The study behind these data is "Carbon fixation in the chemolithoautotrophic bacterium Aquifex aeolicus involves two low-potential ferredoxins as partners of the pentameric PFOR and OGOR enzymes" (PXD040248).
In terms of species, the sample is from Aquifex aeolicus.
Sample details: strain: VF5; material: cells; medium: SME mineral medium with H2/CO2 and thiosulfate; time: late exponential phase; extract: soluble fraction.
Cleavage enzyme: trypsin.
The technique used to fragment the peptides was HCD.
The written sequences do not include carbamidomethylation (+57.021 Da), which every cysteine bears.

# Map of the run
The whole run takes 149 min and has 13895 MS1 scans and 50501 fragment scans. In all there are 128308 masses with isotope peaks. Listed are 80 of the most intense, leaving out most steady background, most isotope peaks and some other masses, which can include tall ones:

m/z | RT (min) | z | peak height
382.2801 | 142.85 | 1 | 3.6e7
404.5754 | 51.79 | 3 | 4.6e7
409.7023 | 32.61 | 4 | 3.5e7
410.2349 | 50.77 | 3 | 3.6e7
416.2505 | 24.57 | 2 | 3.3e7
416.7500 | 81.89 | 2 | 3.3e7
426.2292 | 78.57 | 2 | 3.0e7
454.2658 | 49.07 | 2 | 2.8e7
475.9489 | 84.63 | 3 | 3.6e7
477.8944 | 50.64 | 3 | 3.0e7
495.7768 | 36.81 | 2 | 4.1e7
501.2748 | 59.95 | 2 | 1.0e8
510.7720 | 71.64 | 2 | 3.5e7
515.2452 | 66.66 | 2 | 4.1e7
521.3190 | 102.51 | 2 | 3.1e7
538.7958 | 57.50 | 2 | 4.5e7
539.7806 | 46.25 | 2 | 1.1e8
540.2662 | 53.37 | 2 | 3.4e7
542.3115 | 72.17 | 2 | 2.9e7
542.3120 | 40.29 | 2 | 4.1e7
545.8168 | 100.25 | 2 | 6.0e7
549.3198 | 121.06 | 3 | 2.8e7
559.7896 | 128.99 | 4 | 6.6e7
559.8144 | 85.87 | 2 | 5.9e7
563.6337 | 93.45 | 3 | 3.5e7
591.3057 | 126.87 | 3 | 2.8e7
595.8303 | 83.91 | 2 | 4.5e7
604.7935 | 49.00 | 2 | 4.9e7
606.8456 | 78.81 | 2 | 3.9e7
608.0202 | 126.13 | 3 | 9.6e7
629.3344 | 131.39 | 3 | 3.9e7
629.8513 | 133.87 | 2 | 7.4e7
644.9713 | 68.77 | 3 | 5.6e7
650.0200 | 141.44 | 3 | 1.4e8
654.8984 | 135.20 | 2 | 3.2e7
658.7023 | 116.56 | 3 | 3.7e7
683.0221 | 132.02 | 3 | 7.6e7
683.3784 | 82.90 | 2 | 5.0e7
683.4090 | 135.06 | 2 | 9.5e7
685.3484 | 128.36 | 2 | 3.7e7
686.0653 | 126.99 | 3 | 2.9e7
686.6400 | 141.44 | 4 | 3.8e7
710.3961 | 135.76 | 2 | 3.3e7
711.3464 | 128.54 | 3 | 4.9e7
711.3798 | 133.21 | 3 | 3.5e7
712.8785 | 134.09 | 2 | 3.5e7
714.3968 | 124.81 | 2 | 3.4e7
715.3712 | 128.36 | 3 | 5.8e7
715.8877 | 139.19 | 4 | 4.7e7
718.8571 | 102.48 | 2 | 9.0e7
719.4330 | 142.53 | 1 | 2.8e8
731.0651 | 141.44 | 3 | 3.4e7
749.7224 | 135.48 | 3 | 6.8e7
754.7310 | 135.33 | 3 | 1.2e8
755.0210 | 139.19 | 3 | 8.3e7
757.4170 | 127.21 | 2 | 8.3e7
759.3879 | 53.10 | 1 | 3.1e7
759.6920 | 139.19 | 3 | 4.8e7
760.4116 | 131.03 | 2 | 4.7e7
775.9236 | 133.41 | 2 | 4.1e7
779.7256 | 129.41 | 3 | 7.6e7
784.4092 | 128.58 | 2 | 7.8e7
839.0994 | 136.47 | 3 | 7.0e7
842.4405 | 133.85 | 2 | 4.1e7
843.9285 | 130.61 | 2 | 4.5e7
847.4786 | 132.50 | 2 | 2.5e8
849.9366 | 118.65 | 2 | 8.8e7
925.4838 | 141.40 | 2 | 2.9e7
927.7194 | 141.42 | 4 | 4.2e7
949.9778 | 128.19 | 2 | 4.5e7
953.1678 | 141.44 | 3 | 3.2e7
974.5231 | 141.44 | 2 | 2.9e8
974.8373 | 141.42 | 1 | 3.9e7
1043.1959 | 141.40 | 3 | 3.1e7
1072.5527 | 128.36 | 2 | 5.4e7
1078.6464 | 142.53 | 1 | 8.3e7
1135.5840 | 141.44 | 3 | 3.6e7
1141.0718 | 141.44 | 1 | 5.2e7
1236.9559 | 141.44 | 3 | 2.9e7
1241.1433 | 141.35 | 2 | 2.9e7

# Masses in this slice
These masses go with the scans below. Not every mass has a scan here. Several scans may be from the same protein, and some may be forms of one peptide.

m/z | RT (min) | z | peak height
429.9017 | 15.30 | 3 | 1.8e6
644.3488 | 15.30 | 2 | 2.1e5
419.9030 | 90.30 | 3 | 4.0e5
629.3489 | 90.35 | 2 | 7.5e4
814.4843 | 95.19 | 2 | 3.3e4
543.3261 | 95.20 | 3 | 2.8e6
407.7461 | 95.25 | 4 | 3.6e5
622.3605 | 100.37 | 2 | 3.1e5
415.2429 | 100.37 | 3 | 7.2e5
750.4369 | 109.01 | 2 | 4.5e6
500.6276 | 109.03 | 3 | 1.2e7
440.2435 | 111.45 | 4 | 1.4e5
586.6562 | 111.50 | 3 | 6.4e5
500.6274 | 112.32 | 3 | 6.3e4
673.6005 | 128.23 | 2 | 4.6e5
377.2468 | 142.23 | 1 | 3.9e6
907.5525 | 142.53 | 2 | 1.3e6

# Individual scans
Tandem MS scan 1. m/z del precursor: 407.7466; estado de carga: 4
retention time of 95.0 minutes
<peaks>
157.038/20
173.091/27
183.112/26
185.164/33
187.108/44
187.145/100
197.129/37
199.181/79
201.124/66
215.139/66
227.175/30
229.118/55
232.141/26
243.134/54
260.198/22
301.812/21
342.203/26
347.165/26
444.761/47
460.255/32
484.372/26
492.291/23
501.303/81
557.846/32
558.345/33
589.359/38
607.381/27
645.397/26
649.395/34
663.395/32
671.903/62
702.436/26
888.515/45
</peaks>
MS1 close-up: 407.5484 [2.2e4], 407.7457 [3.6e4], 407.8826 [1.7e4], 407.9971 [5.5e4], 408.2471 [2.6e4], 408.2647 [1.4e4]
Peaks accounted for: 645.397 y5 | 888.515 y7 | 444.761 y7^2 | 501.303 y8^2 | 557.846 y9^2 | 607.381 y10^2 | 671.903 y11^2 | 173.091 b2 | 492.291 b9^2 | 663.395 y11-17^2 | 342.203 internal IEV | 558.345 y9^2 M+1
Rank 1: ATIEVIIDKELQKK, probability 99%

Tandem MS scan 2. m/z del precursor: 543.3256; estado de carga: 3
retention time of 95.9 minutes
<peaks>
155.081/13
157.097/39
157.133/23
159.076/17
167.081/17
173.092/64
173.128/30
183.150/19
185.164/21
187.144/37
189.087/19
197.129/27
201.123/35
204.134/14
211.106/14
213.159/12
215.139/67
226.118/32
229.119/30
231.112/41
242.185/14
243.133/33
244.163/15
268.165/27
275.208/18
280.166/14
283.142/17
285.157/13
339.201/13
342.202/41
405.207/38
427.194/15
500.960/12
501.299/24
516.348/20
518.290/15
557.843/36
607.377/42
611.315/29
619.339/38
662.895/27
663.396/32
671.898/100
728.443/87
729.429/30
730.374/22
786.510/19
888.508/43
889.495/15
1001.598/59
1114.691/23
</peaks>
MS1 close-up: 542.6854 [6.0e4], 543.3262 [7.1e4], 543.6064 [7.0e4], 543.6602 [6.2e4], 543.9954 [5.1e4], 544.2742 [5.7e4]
The same neutral mass as scan 1, in a different charge state. The peaks in common include that scan's b2, y7, y8^2, y9^2, y10^2 and y11^2.
Peaks accounted for: 275.208 y2 | 516.348 y4 | 888.508 y7 | 1001.598 y8 | 501.299 y8^2 | 1114.691 y9 | 557.843 y9^2 | 607.377 y10^2 | 671.898 y11^2 | 728.443 y12^2 | 173.092 b2 | 662.895 y11-18^2 | 663.396 y11-17^2 | 155.081 b2-18 | 268.165 b3-18 | 185.164 internal VI-28 | 187.144 internal TI-28 | 197.129 internal TI-18 | 201.123 internal EV-28 | 211.106 internal EV-18 | 213.159 internal VI | 215.139 internal TI | 229.119 internal EV | 243.133 internal IE | 342.202 internal IEV
Rank 1: ATIEVIIDKELQKK, probability 99%

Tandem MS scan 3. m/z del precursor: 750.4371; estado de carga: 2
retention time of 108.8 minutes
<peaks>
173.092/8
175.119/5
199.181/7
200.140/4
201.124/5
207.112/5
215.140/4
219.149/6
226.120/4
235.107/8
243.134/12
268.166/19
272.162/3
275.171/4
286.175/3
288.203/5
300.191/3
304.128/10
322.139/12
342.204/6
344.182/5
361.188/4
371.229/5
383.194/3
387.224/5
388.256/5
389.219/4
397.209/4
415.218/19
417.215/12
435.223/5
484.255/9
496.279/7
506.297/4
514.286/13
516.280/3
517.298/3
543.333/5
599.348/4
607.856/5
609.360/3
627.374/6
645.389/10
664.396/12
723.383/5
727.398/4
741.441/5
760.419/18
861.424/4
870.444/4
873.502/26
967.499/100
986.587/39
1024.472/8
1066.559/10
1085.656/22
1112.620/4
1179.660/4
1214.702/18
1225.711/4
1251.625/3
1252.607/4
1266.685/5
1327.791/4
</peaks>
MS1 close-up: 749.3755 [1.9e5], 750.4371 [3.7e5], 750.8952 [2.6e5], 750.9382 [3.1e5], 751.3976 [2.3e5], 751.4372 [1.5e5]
Compared with scan 2, this peptide measures about 128.10 Da lighter. Recurring here: scan 2's b2. Shifted by that mass, divided by the ion's charge: scan 2's y4 to 388.256 (y3 here), y7 to 760.419 (y6 here), y8 to 873.502 (y7 here), y9 to 986.587 (y8 here), y10^2 to 543.333 (y9^2 here).
Peaks accounted for: 275.171 y2 | 388.256 y3 | 517.298 y4 | 645.389 y5 | 760.419 y6 | 873.502 y7 | 986.587 y8 | 1085.656 y9 | 543.333 y9^2 | 1214.702 y10 | 607.856 y10^2 | 1327.791 y11 | 664.396 y11^2 | 173.092 b2 | 286.175 b3 | 415.218 b4 | 514.286 b5 | 627.374 b6 | 1112.620 b10 | 1225.711 b11 | 371.229 y3-17 | 268.166 b3-18 | 397.209 b4-18 | 496.279 b5-18 | 609.360 b6-18 | 387.224 a4 | 215.140 internal TI | 243.134 internal IE | 342.204 internal IEV | 344.182 internal TIE
Rank 1: ATIEVIIDKELQK, probability 99%

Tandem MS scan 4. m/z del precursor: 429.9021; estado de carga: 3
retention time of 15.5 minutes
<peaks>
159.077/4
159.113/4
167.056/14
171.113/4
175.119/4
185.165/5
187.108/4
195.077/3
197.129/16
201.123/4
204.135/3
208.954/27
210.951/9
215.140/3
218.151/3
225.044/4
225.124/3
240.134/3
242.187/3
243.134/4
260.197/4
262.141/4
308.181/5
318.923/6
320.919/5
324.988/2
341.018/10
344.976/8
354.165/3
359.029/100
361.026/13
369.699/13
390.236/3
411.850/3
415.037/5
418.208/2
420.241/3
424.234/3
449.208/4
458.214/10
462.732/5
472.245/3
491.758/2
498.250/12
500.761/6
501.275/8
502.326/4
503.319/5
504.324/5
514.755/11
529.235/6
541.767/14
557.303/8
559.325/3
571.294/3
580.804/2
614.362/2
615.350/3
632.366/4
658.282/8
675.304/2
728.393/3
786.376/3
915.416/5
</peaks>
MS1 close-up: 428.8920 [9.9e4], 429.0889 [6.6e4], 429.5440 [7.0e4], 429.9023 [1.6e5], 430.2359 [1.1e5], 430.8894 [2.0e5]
Peaks accounted for: 260.197 y2 | 502.326 y4 | 529.235 b4 | 658.282 b5 | 786.376 b6 | 915.416 b7 | 458.214 b7^2 | 514.755 b8^2 | 571.294 b9^2 | 242.187 y2-18 | 449.208 b7-18^2 | 424.234 parent-17^3
Rank 1: DREQEKEIIK, probability 90%

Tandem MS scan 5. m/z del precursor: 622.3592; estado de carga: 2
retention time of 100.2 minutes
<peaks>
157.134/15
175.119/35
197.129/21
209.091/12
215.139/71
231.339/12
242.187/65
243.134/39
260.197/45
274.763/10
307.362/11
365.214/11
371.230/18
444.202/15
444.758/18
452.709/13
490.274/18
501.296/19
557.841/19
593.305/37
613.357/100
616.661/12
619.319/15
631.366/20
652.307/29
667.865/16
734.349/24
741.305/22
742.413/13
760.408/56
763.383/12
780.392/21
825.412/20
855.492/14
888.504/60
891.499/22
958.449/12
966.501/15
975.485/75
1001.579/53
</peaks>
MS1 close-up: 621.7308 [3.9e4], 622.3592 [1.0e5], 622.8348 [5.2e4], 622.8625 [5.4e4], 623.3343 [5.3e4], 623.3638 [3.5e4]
Peaks accounted for: 260.197 y2 | 631.366 y5 | 760.408 y6 | 888.504 y7 | 444.758 y7^2 | 1001.579 y8 | 501.296 y8^2 | 557.841 y9^2 | 243.134 b2 | 613.357 b5 | 855.492 b7 | 242.187 y2-18 | 371.230 y3-18 | 966.501 b8-18 | 215.139 a2
Rank 1: EIIKELEELK, probability 99%

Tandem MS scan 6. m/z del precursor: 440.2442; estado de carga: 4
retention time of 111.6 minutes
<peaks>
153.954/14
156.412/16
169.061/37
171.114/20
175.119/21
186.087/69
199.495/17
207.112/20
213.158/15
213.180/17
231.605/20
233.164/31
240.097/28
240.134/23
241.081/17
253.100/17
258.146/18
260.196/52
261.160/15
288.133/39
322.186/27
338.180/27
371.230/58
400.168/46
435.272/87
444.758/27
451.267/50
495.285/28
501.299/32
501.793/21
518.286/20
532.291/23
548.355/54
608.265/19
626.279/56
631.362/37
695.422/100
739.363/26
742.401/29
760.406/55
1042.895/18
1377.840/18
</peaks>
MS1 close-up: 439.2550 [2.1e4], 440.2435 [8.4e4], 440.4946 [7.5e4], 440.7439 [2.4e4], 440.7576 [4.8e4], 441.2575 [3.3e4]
Relative to scan 5, this peptide measures about 514.24 Da heavier. Recurring here: that scan's y2, y5, y6, y7^2 and y8^2.
Peaks accounted for: 260.196 y2 | 518.286 y4 | 631.362 y5 | 760.406 y6 | 444.758 y7^2 | 501.299 y8^2 | 371.230 y3-18 | 742.401 y6-18 | 240.097 b2-18 | 241.081 b2-17 | 626.279 b5-18 | 739.363 b6-18
Rank 1: EQEKEIIKELEELK, probability 90%

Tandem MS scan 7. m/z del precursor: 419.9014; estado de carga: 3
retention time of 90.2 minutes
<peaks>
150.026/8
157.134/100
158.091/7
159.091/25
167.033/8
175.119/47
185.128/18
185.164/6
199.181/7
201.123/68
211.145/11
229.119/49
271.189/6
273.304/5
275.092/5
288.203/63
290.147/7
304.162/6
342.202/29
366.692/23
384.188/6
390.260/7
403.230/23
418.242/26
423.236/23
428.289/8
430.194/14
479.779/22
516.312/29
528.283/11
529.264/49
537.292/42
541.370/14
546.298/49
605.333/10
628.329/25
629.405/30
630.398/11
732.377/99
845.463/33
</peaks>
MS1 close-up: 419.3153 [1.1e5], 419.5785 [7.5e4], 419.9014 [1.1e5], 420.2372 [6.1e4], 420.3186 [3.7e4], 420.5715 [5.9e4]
Peaks accounted for: 175.119 y1 | 290.147 y2 | 418.242 y3 | 546.298 y4 | 732.377 y5 | 366.692 y5^2 | 845.463 y6 | 423.236 y6^2 | 479.779 y7^2 | 537.292 y8^2 | 185.128 b2 | 158.091 y1-17 | 157.134 a2 | 201.123 internal LD-28 | 229.119 internal LD | 342.202 internal LDL | 528.283 internal DLLW | 159.091 immonium W
Rank 1: ALDLLWQKDR, probability 99%
Likely also present: KGEDVVLLDIR, 3+, precursor 419.58. Ions: 288.203 y2 | 403.230 y3 | 430.194 b4 | 516.312 y4 | 529.264 b5 | 628.329 b6

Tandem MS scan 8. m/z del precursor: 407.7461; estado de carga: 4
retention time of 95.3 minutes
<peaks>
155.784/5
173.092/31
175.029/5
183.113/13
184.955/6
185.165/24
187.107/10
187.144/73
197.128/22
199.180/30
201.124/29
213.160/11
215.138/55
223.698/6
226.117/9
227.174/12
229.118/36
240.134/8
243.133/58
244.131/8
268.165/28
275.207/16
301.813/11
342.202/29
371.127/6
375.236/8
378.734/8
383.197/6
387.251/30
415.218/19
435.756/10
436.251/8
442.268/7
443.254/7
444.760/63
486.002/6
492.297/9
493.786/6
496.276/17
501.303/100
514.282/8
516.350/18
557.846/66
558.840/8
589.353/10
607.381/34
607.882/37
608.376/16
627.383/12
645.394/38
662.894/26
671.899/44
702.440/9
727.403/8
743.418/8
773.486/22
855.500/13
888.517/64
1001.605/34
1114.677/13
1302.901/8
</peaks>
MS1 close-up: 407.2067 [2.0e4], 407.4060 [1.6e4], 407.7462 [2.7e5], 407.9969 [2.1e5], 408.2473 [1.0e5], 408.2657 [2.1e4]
The same neutral mass as scan 2, at another charge. The peaks in common include scan 2's y4, y7, y8, y8^2, y9, y9^2, y10^2 and y11^2.
Peaks accounted for: 275.207 y2 | 516.350 y4 | 645.394 y5 | 773.486 y6 | 387.251 y6^2 | 888.517 y7 | 444.760 y7^2 | 1001.605 y8 | 501.303 y8^2 | 1114.677 y9 | 557.846 y9^2 | 607.381 y10^2 | 671.899 y11^2 | 173.092 b2 | 415.218 b4 | 514.282 b5 | 492.297 b9^2 | 378.734 y6-17^2 | 435.756 y7-18^2 | 436.251 y7-17^2 | 662.894 y11-18^2 | 268.165 b3-18 | 496.276 b5-18 | 185.165 internal VI-28 | 187.144 internal TI-28 | 197.128 internal TI-18 | 199.180 internal II-28 | 201.124 internal EV-28 | 213.160 internal VI | 215.138 internal TI | 227.174 internal II | 229.118 internal EV | 243.133 internal IE | 244.131 internal DK | 342.202 internal IEV | 607.882 y10^2 M+1
Rank 1: ATIEVIIDKELQKK, probability 99%

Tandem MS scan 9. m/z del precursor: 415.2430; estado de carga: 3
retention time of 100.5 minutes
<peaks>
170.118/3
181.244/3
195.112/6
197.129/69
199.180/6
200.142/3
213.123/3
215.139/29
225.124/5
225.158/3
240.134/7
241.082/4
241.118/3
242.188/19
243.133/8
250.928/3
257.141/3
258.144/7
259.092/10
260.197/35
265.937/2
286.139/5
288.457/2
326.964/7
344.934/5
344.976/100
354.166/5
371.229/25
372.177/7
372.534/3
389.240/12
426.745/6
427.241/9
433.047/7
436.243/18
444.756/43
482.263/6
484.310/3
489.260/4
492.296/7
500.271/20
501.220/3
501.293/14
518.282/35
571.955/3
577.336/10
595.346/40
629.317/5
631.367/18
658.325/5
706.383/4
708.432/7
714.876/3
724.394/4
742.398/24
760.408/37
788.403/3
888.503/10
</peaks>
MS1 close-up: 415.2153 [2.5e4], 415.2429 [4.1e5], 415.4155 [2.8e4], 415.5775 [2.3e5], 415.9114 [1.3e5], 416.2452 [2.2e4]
Same neutral mass as scan 5, in a different charge state and at about the same time. Shared peaks include scan 5's b2, y2, y5, y6, y7, y7^2 and y8^2.
Peaks accounted for: 260.197 y2 | 389.240 y3 | 518.282 y4 | 631.367 y5 | 760.408 y6 | 888.503 y7 | 444.756 y7^2 | 501.293 y8^2 | 243.133 b2 | 484.310 b4 | 242.188 y2-18 | 371.229 y3-18 | 500.271 y4-18 | 742.398 y6-18 | 436.243 y7-17^2 | 492.296 y8-18^2 | 225.124 b2-18 | 595.346 b5-18 | 708.432 b6-18 | 215.139 a2 | 240.134 internal KE-18 | 241.082 internal EE-18 | 258.144 internal KE | 259.092 internal EE | 354.166 internal ELE-18 | 372.177 internal ELE | 501.220 internal ELEE
Rank 1: EIIKELEELK, probability 99%

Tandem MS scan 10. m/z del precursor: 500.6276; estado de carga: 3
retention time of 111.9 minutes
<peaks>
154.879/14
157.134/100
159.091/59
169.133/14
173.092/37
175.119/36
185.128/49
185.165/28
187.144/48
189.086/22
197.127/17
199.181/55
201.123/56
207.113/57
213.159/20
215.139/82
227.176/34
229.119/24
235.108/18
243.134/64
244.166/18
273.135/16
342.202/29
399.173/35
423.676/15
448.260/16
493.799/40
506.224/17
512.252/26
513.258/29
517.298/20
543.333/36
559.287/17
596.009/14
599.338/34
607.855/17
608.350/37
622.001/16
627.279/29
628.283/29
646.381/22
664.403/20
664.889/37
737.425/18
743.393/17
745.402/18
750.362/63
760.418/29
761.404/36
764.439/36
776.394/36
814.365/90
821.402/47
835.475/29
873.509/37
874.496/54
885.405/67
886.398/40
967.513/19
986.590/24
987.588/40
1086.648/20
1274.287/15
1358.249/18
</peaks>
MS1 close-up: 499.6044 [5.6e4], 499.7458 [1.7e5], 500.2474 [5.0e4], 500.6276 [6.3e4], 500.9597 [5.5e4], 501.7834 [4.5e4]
The same neutral mass as scan 3, at another charge, but 3 min later. The peaks in common include scan 3's b2, y4, y6, y7, y8, y9^2, y10^2 and y11^2.
Peaks accounted for: 517.298 y4 | 760.418 y6 | 873.509 y7 | 986.590 y8 | 493.799 y8^2 | 543.333 y9^2 | 607.855 y10^2 | 664.403 y11^2 | 173.092 b2 | 743.393 y6-17 | 599.338 y10-17^2
Rank 1: ATIEVIIDKELQK, probability 90%

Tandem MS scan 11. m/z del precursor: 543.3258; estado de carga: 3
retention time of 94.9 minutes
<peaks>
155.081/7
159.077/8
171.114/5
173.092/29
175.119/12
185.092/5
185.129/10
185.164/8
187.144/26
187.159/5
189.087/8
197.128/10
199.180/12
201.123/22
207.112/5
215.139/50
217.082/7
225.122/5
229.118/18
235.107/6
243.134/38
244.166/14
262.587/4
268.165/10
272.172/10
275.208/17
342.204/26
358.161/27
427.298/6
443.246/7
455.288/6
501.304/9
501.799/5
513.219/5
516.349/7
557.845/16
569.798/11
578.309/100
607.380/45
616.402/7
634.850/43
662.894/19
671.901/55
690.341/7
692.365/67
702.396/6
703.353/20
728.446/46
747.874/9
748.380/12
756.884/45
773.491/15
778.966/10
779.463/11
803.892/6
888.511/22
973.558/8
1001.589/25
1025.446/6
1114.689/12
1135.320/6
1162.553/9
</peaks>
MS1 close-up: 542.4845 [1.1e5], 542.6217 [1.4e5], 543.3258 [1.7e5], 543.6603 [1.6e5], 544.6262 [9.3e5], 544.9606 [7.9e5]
The same neutral mass as scan 8, in a different charge state and at about the same time. Shared peaks include scan 8's y6, y7, y8, y8^2, y9, y9^2, y10^2 and y11^2.
Peaks accounted for: 275.208 y2 | 516.349 y4 | 773.491 y6 | 888.511 y7 | 1001.589 y8 | 501.304 y8^2 | 1114.689 y9 | 557.845 y9^2 | 607.380 y10^2 | 671.901 y11^2 | 728.446 y12^2 | 778.966 y13^2 | 173.092 b2 | 662.894 y11-18^2 | 155.081 b2-18 | 268.165 b3-18 | 342.204 internal IEV | 455.288 internal IEVI | 779.463 y13^2 M+1
Rank 1: ATIEVIIDKELQKK, probability 99%

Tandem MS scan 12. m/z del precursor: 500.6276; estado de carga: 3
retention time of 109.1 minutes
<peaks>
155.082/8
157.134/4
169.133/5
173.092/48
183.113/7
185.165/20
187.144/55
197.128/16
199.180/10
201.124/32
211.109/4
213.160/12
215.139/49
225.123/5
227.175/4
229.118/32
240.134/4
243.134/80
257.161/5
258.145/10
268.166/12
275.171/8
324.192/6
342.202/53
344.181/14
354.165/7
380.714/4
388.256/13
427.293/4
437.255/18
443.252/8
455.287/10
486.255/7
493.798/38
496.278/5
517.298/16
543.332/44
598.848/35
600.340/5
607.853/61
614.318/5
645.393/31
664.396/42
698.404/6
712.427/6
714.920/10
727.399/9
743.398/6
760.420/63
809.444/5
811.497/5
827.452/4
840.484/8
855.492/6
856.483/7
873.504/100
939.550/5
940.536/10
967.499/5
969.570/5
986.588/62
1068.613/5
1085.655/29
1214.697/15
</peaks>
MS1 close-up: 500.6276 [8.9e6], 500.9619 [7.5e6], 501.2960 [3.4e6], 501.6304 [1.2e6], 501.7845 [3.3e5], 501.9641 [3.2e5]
The same precursor as scan 10, but 3 min earlier. The peaks in common include that scan's y4, y6, y7, y8, y8^2, y9^2, y10^2 and y11^2.
Peaks accounted for: 275.171 y2 | 388.256 y3 | 517.298 y4 | 645.393 y5 | 760.420 y6 | 380.714 y6^2 | 873.504 y7 | 437.255 y7^2 | 986.588 y8 | 493.798 y8^2 | 1085.655 y9 | 543.332 y9^2 | 1214.697 y10 | 607.853 y10^2 | 664.396 y11^2 | 714.920 y12^2 | 173.092 b2 | 257.161 y2-18 | 258.145 y2-17 | 743.398 y6-17 | 856.483 y7-17 | 969.570 y8-17 | 598.848 y10-18^2 | 155.082 b2-18 | 268.166 b3-18 | 496.278 b5-18 | 185.165 internal VI-28 | 187.144 internal TI-28 | 197.128 internal TI-18 | 199.180 internal II-28 | 201.124 internal EV-28 | 211.109 internal EV-18 | 213.160 internal VI | 215.139 internal TI | 225.123 internal IE-18 | 227.175 internal II | 229.118 internal EV | 243.134 internal IE | 324.192 internal IEV-18 | 342.202 internal IEV | 344.181 internal TIE | 443.252 internal TIEV | 455.287 internal IEVI | 486.255 internal IDKE
Rank 1: ATIEVIIDKELQK, probability 99%

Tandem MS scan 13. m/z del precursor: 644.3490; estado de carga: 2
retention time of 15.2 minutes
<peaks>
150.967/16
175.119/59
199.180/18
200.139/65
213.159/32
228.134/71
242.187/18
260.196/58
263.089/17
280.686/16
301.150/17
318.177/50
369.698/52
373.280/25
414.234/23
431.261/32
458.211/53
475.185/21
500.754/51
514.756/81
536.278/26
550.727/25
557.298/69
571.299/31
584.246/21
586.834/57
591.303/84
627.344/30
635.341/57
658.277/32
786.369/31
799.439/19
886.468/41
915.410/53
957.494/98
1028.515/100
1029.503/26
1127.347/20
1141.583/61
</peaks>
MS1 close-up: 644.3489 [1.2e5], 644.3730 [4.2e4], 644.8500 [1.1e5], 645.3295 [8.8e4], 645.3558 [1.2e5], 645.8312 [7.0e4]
Same neutral mass as scan 4, in a different charge state and at about the same time. The peaks in common include scan 4's b5, b6, b7, b7^2, b8^2, b9^2 and y2.
Peaks accounted for: 260.196 y2 | 373.280 y3 | 586.834 y9^2 | 658.277 b5 | 786.369 b6 | 915.410 b7 | 458.211 b7^2 | 514.756 b8^2 | 1141.583 b9 | 571.299 b9^2 | 242.187 y2-18 | 635.341 parent-18^2
Rank 1: DREQEKEIIK, probability 99%

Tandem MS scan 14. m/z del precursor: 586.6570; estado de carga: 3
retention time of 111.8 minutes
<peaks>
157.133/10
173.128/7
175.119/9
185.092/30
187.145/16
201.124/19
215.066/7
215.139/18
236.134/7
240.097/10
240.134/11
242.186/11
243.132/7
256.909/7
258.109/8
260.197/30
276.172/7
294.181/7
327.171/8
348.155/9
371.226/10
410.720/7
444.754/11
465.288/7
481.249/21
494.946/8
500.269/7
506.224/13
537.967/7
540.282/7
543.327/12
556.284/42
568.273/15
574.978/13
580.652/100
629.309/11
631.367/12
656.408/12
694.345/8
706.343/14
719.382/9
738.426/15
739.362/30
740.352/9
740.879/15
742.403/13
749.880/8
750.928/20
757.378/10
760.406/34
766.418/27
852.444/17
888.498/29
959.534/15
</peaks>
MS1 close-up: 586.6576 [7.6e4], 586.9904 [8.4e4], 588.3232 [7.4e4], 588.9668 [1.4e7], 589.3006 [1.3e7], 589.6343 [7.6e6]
Same neutral mass as scan 6, in a different charge state and at about the same time. Recurring here: that scan's y2, y5, y6 and y7^2.
Peaks accounted for: 260.197 y2 | 631.367 y5 | 760.406 y6 | 888.498 y7 | 444.754 y7^2 | 750.928 y12^2 | 258.109 b2 | 757.378 b6 | 749.880 b12^2 | 242.186 y2-18 | 371.226 y3-18 | 500.269 y4-18 | 742.403 y6-18 | 240.097 b2-18 | 739.362 b6-18 | 740.352 b6-17 | 852.444 b7-18 | 740.879 b12-18^2 | 580.652 parent-18^3 | 215.139 internal EI-28 | 243.132 internal EI
Rank 1: EQEKEIIKELEELK, probability 90%

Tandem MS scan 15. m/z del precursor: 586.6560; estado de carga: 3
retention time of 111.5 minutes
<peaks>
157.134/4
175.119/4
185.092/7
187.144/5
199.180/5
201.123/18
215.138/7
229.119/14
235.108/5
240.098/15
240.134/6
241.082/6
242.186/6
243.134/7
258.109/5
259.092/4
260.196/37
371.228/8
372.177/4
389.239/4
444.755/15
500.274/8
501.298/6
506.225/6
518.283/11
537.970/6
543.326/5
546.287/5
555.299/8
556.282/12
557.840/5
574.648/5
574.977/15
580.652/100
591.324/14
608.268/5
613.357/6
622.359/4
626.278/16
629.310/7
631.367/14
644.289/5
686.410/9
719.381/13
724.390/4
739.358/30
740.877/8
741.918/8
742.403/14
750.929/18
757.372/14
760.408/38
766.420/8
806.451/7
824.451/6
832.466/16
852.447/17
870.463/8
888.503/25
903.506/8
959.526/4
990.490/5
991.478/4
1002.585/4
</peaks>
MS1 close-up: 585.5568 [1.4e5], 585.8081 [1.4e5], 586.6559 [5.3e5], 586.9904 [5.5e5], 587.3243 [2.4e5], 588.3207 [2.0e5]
Same neutral mass as scan 6, in a different charge state and at about the same time. Shared peaks include that scan's y2, y4, y5, y6, y7^2 and y8^2.
Peaks accounted for: 260.196 y2 | 389.239 y3 | 518.283 y4 | 631.367 y5 | 760.408 y6 | 888.503 y7 | 444.755 y7^2 | 501.298 y8^2 | 557.840 y9^2 | 622.359 y10^2 | 686.410 y11^2 | 750.929 y12^2 | 258.109 b2 | 644.289 b5 | 757.372 b6 | 870.463 b7 | 242.186 y2-18 | 371.228 y3-18 | 500.274 y4-18 | 613.357 y5-18 | 742.403 y6-18 | 741.918 y12-18^2 | 806.451 y13-17^2 | 240.098 b2-18 | 241.082 b2-17 | 626.278 b5-18 | 739.358 b6-18 | 852.447 b7-18 | 555.299 b9-18^2 | 740.877 b12-18^2 | 580.652 parent-18^3 | 215.138 internal EI-28 | 243.134 internal EI | 259.092 internal EE | 372.177 internal ELE
Rank 1: EQEKEIIKELEELK, probability 99%

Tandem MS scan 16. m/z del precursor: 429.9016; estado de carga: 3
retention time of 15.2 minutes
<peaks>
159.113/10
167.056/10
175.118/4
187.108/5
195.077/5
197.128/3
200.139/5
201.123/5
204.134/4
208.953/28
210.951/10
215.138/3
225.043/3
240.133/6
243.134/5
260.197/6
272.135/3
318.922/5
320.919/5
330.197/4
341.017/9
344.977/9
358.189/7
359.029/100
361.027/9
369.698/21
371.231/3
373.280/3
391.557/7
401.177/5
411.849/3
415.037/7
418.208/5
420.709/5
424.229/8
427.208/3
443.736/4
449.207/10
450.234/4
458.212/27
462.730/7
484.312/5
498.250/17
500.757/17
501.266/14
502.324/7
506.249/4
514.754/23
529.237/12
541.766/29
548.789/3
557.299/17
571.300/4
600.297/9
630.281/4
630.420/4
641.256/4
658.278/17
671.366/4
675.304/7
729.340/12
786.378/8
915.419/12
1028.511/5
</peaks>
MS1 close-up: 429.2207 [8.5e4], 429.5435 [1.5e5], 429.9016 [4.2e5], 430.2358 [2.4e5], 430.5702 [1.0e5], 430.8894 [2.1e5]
Same neutral mass as scan 13, at another charge and at about the same time. The peaks in common include that scan's b5, b6, b7, b7^2, b8^2, b9^2, y2 and y3.
Peaks accounted for: 260.197 y2 | 373.280 y3 | 502.324 y4 | 630.420 y5 | 391.557 y9^3 | 272.135 b2 | 401.177 b3 | 529.237 b4 | 658.278 b5 | 786.378 b6 | 915.419 b7 | 458.212 b7^2 | 1028.511 b8 | 514.754 b8^2 | 571.300 b9^2 | 484.312 y4-18 | 371.231 y6-18^2 | 641.256 b5-17 | 449.207 b7-18^2 | 630.281 a5 | 424.229 parent-17^3
Rank 1: DREQEKEIIK, probability 99%

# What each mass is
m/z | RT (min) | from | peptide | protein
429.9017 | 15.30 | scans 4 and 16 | DREQEKEIIK | Uncharacterized protein (O66578)
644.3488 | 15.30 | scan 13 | DREQEKEIIK | Uncharacterized protein (O66578)
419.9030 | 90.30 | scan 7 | ALDLLWQKDR | Uncharacterized protein (O66578)
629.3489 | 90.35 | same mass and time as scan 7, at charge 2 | ALDLLWQKDR | Uncharacterized protein (O66578)
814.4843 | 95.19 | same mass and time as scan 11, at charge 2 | ATIEVIIDKELQKK | Uncharacterized protein (O66578)
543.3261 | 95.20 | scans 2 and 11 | ATIEVIIDKELQKK | Uncharacterized protein (O66578)
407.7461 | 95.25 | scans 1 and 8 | ATIEVIIDKELQKK | Uncharacterized protein (O66578)
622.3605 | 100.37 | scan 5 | EIIKELEELK | Uncharacterized protein (O66578)
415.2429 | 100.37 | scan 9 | EIIKELEELK | Uncharacterized protein (O66578)
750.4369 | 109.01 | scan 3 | ATIEVIIDKELQK | Uncharacterized protein (O66578)
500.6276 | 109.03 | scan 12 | ATIEVIIDKELQK | Uncharacterized protein (O66578)
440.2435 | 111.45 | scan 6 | EQEKEIIKELEELK | Uncharacterized protein (O66578)
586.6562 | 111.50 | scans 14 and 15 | EQEKEIIKELEELK | Uncharacterized protein (O66578)
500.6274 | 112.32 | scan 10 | ATIEVIIDKELQK | Uncharacterized protein (O66578)
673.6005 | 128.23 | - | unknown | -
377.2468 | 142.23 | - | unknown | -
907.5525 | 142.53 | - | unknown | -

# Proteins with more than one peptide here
- Scans 1, 2, 3, 4, 5, 6, 7, 8, 9, 10, 11, 12, 13, 14, 15 and 16: 6 peptides of Uncharacterized protein (aq_199, O66578). These scans cover residues 284-307 and 382-395 of its 407 residues.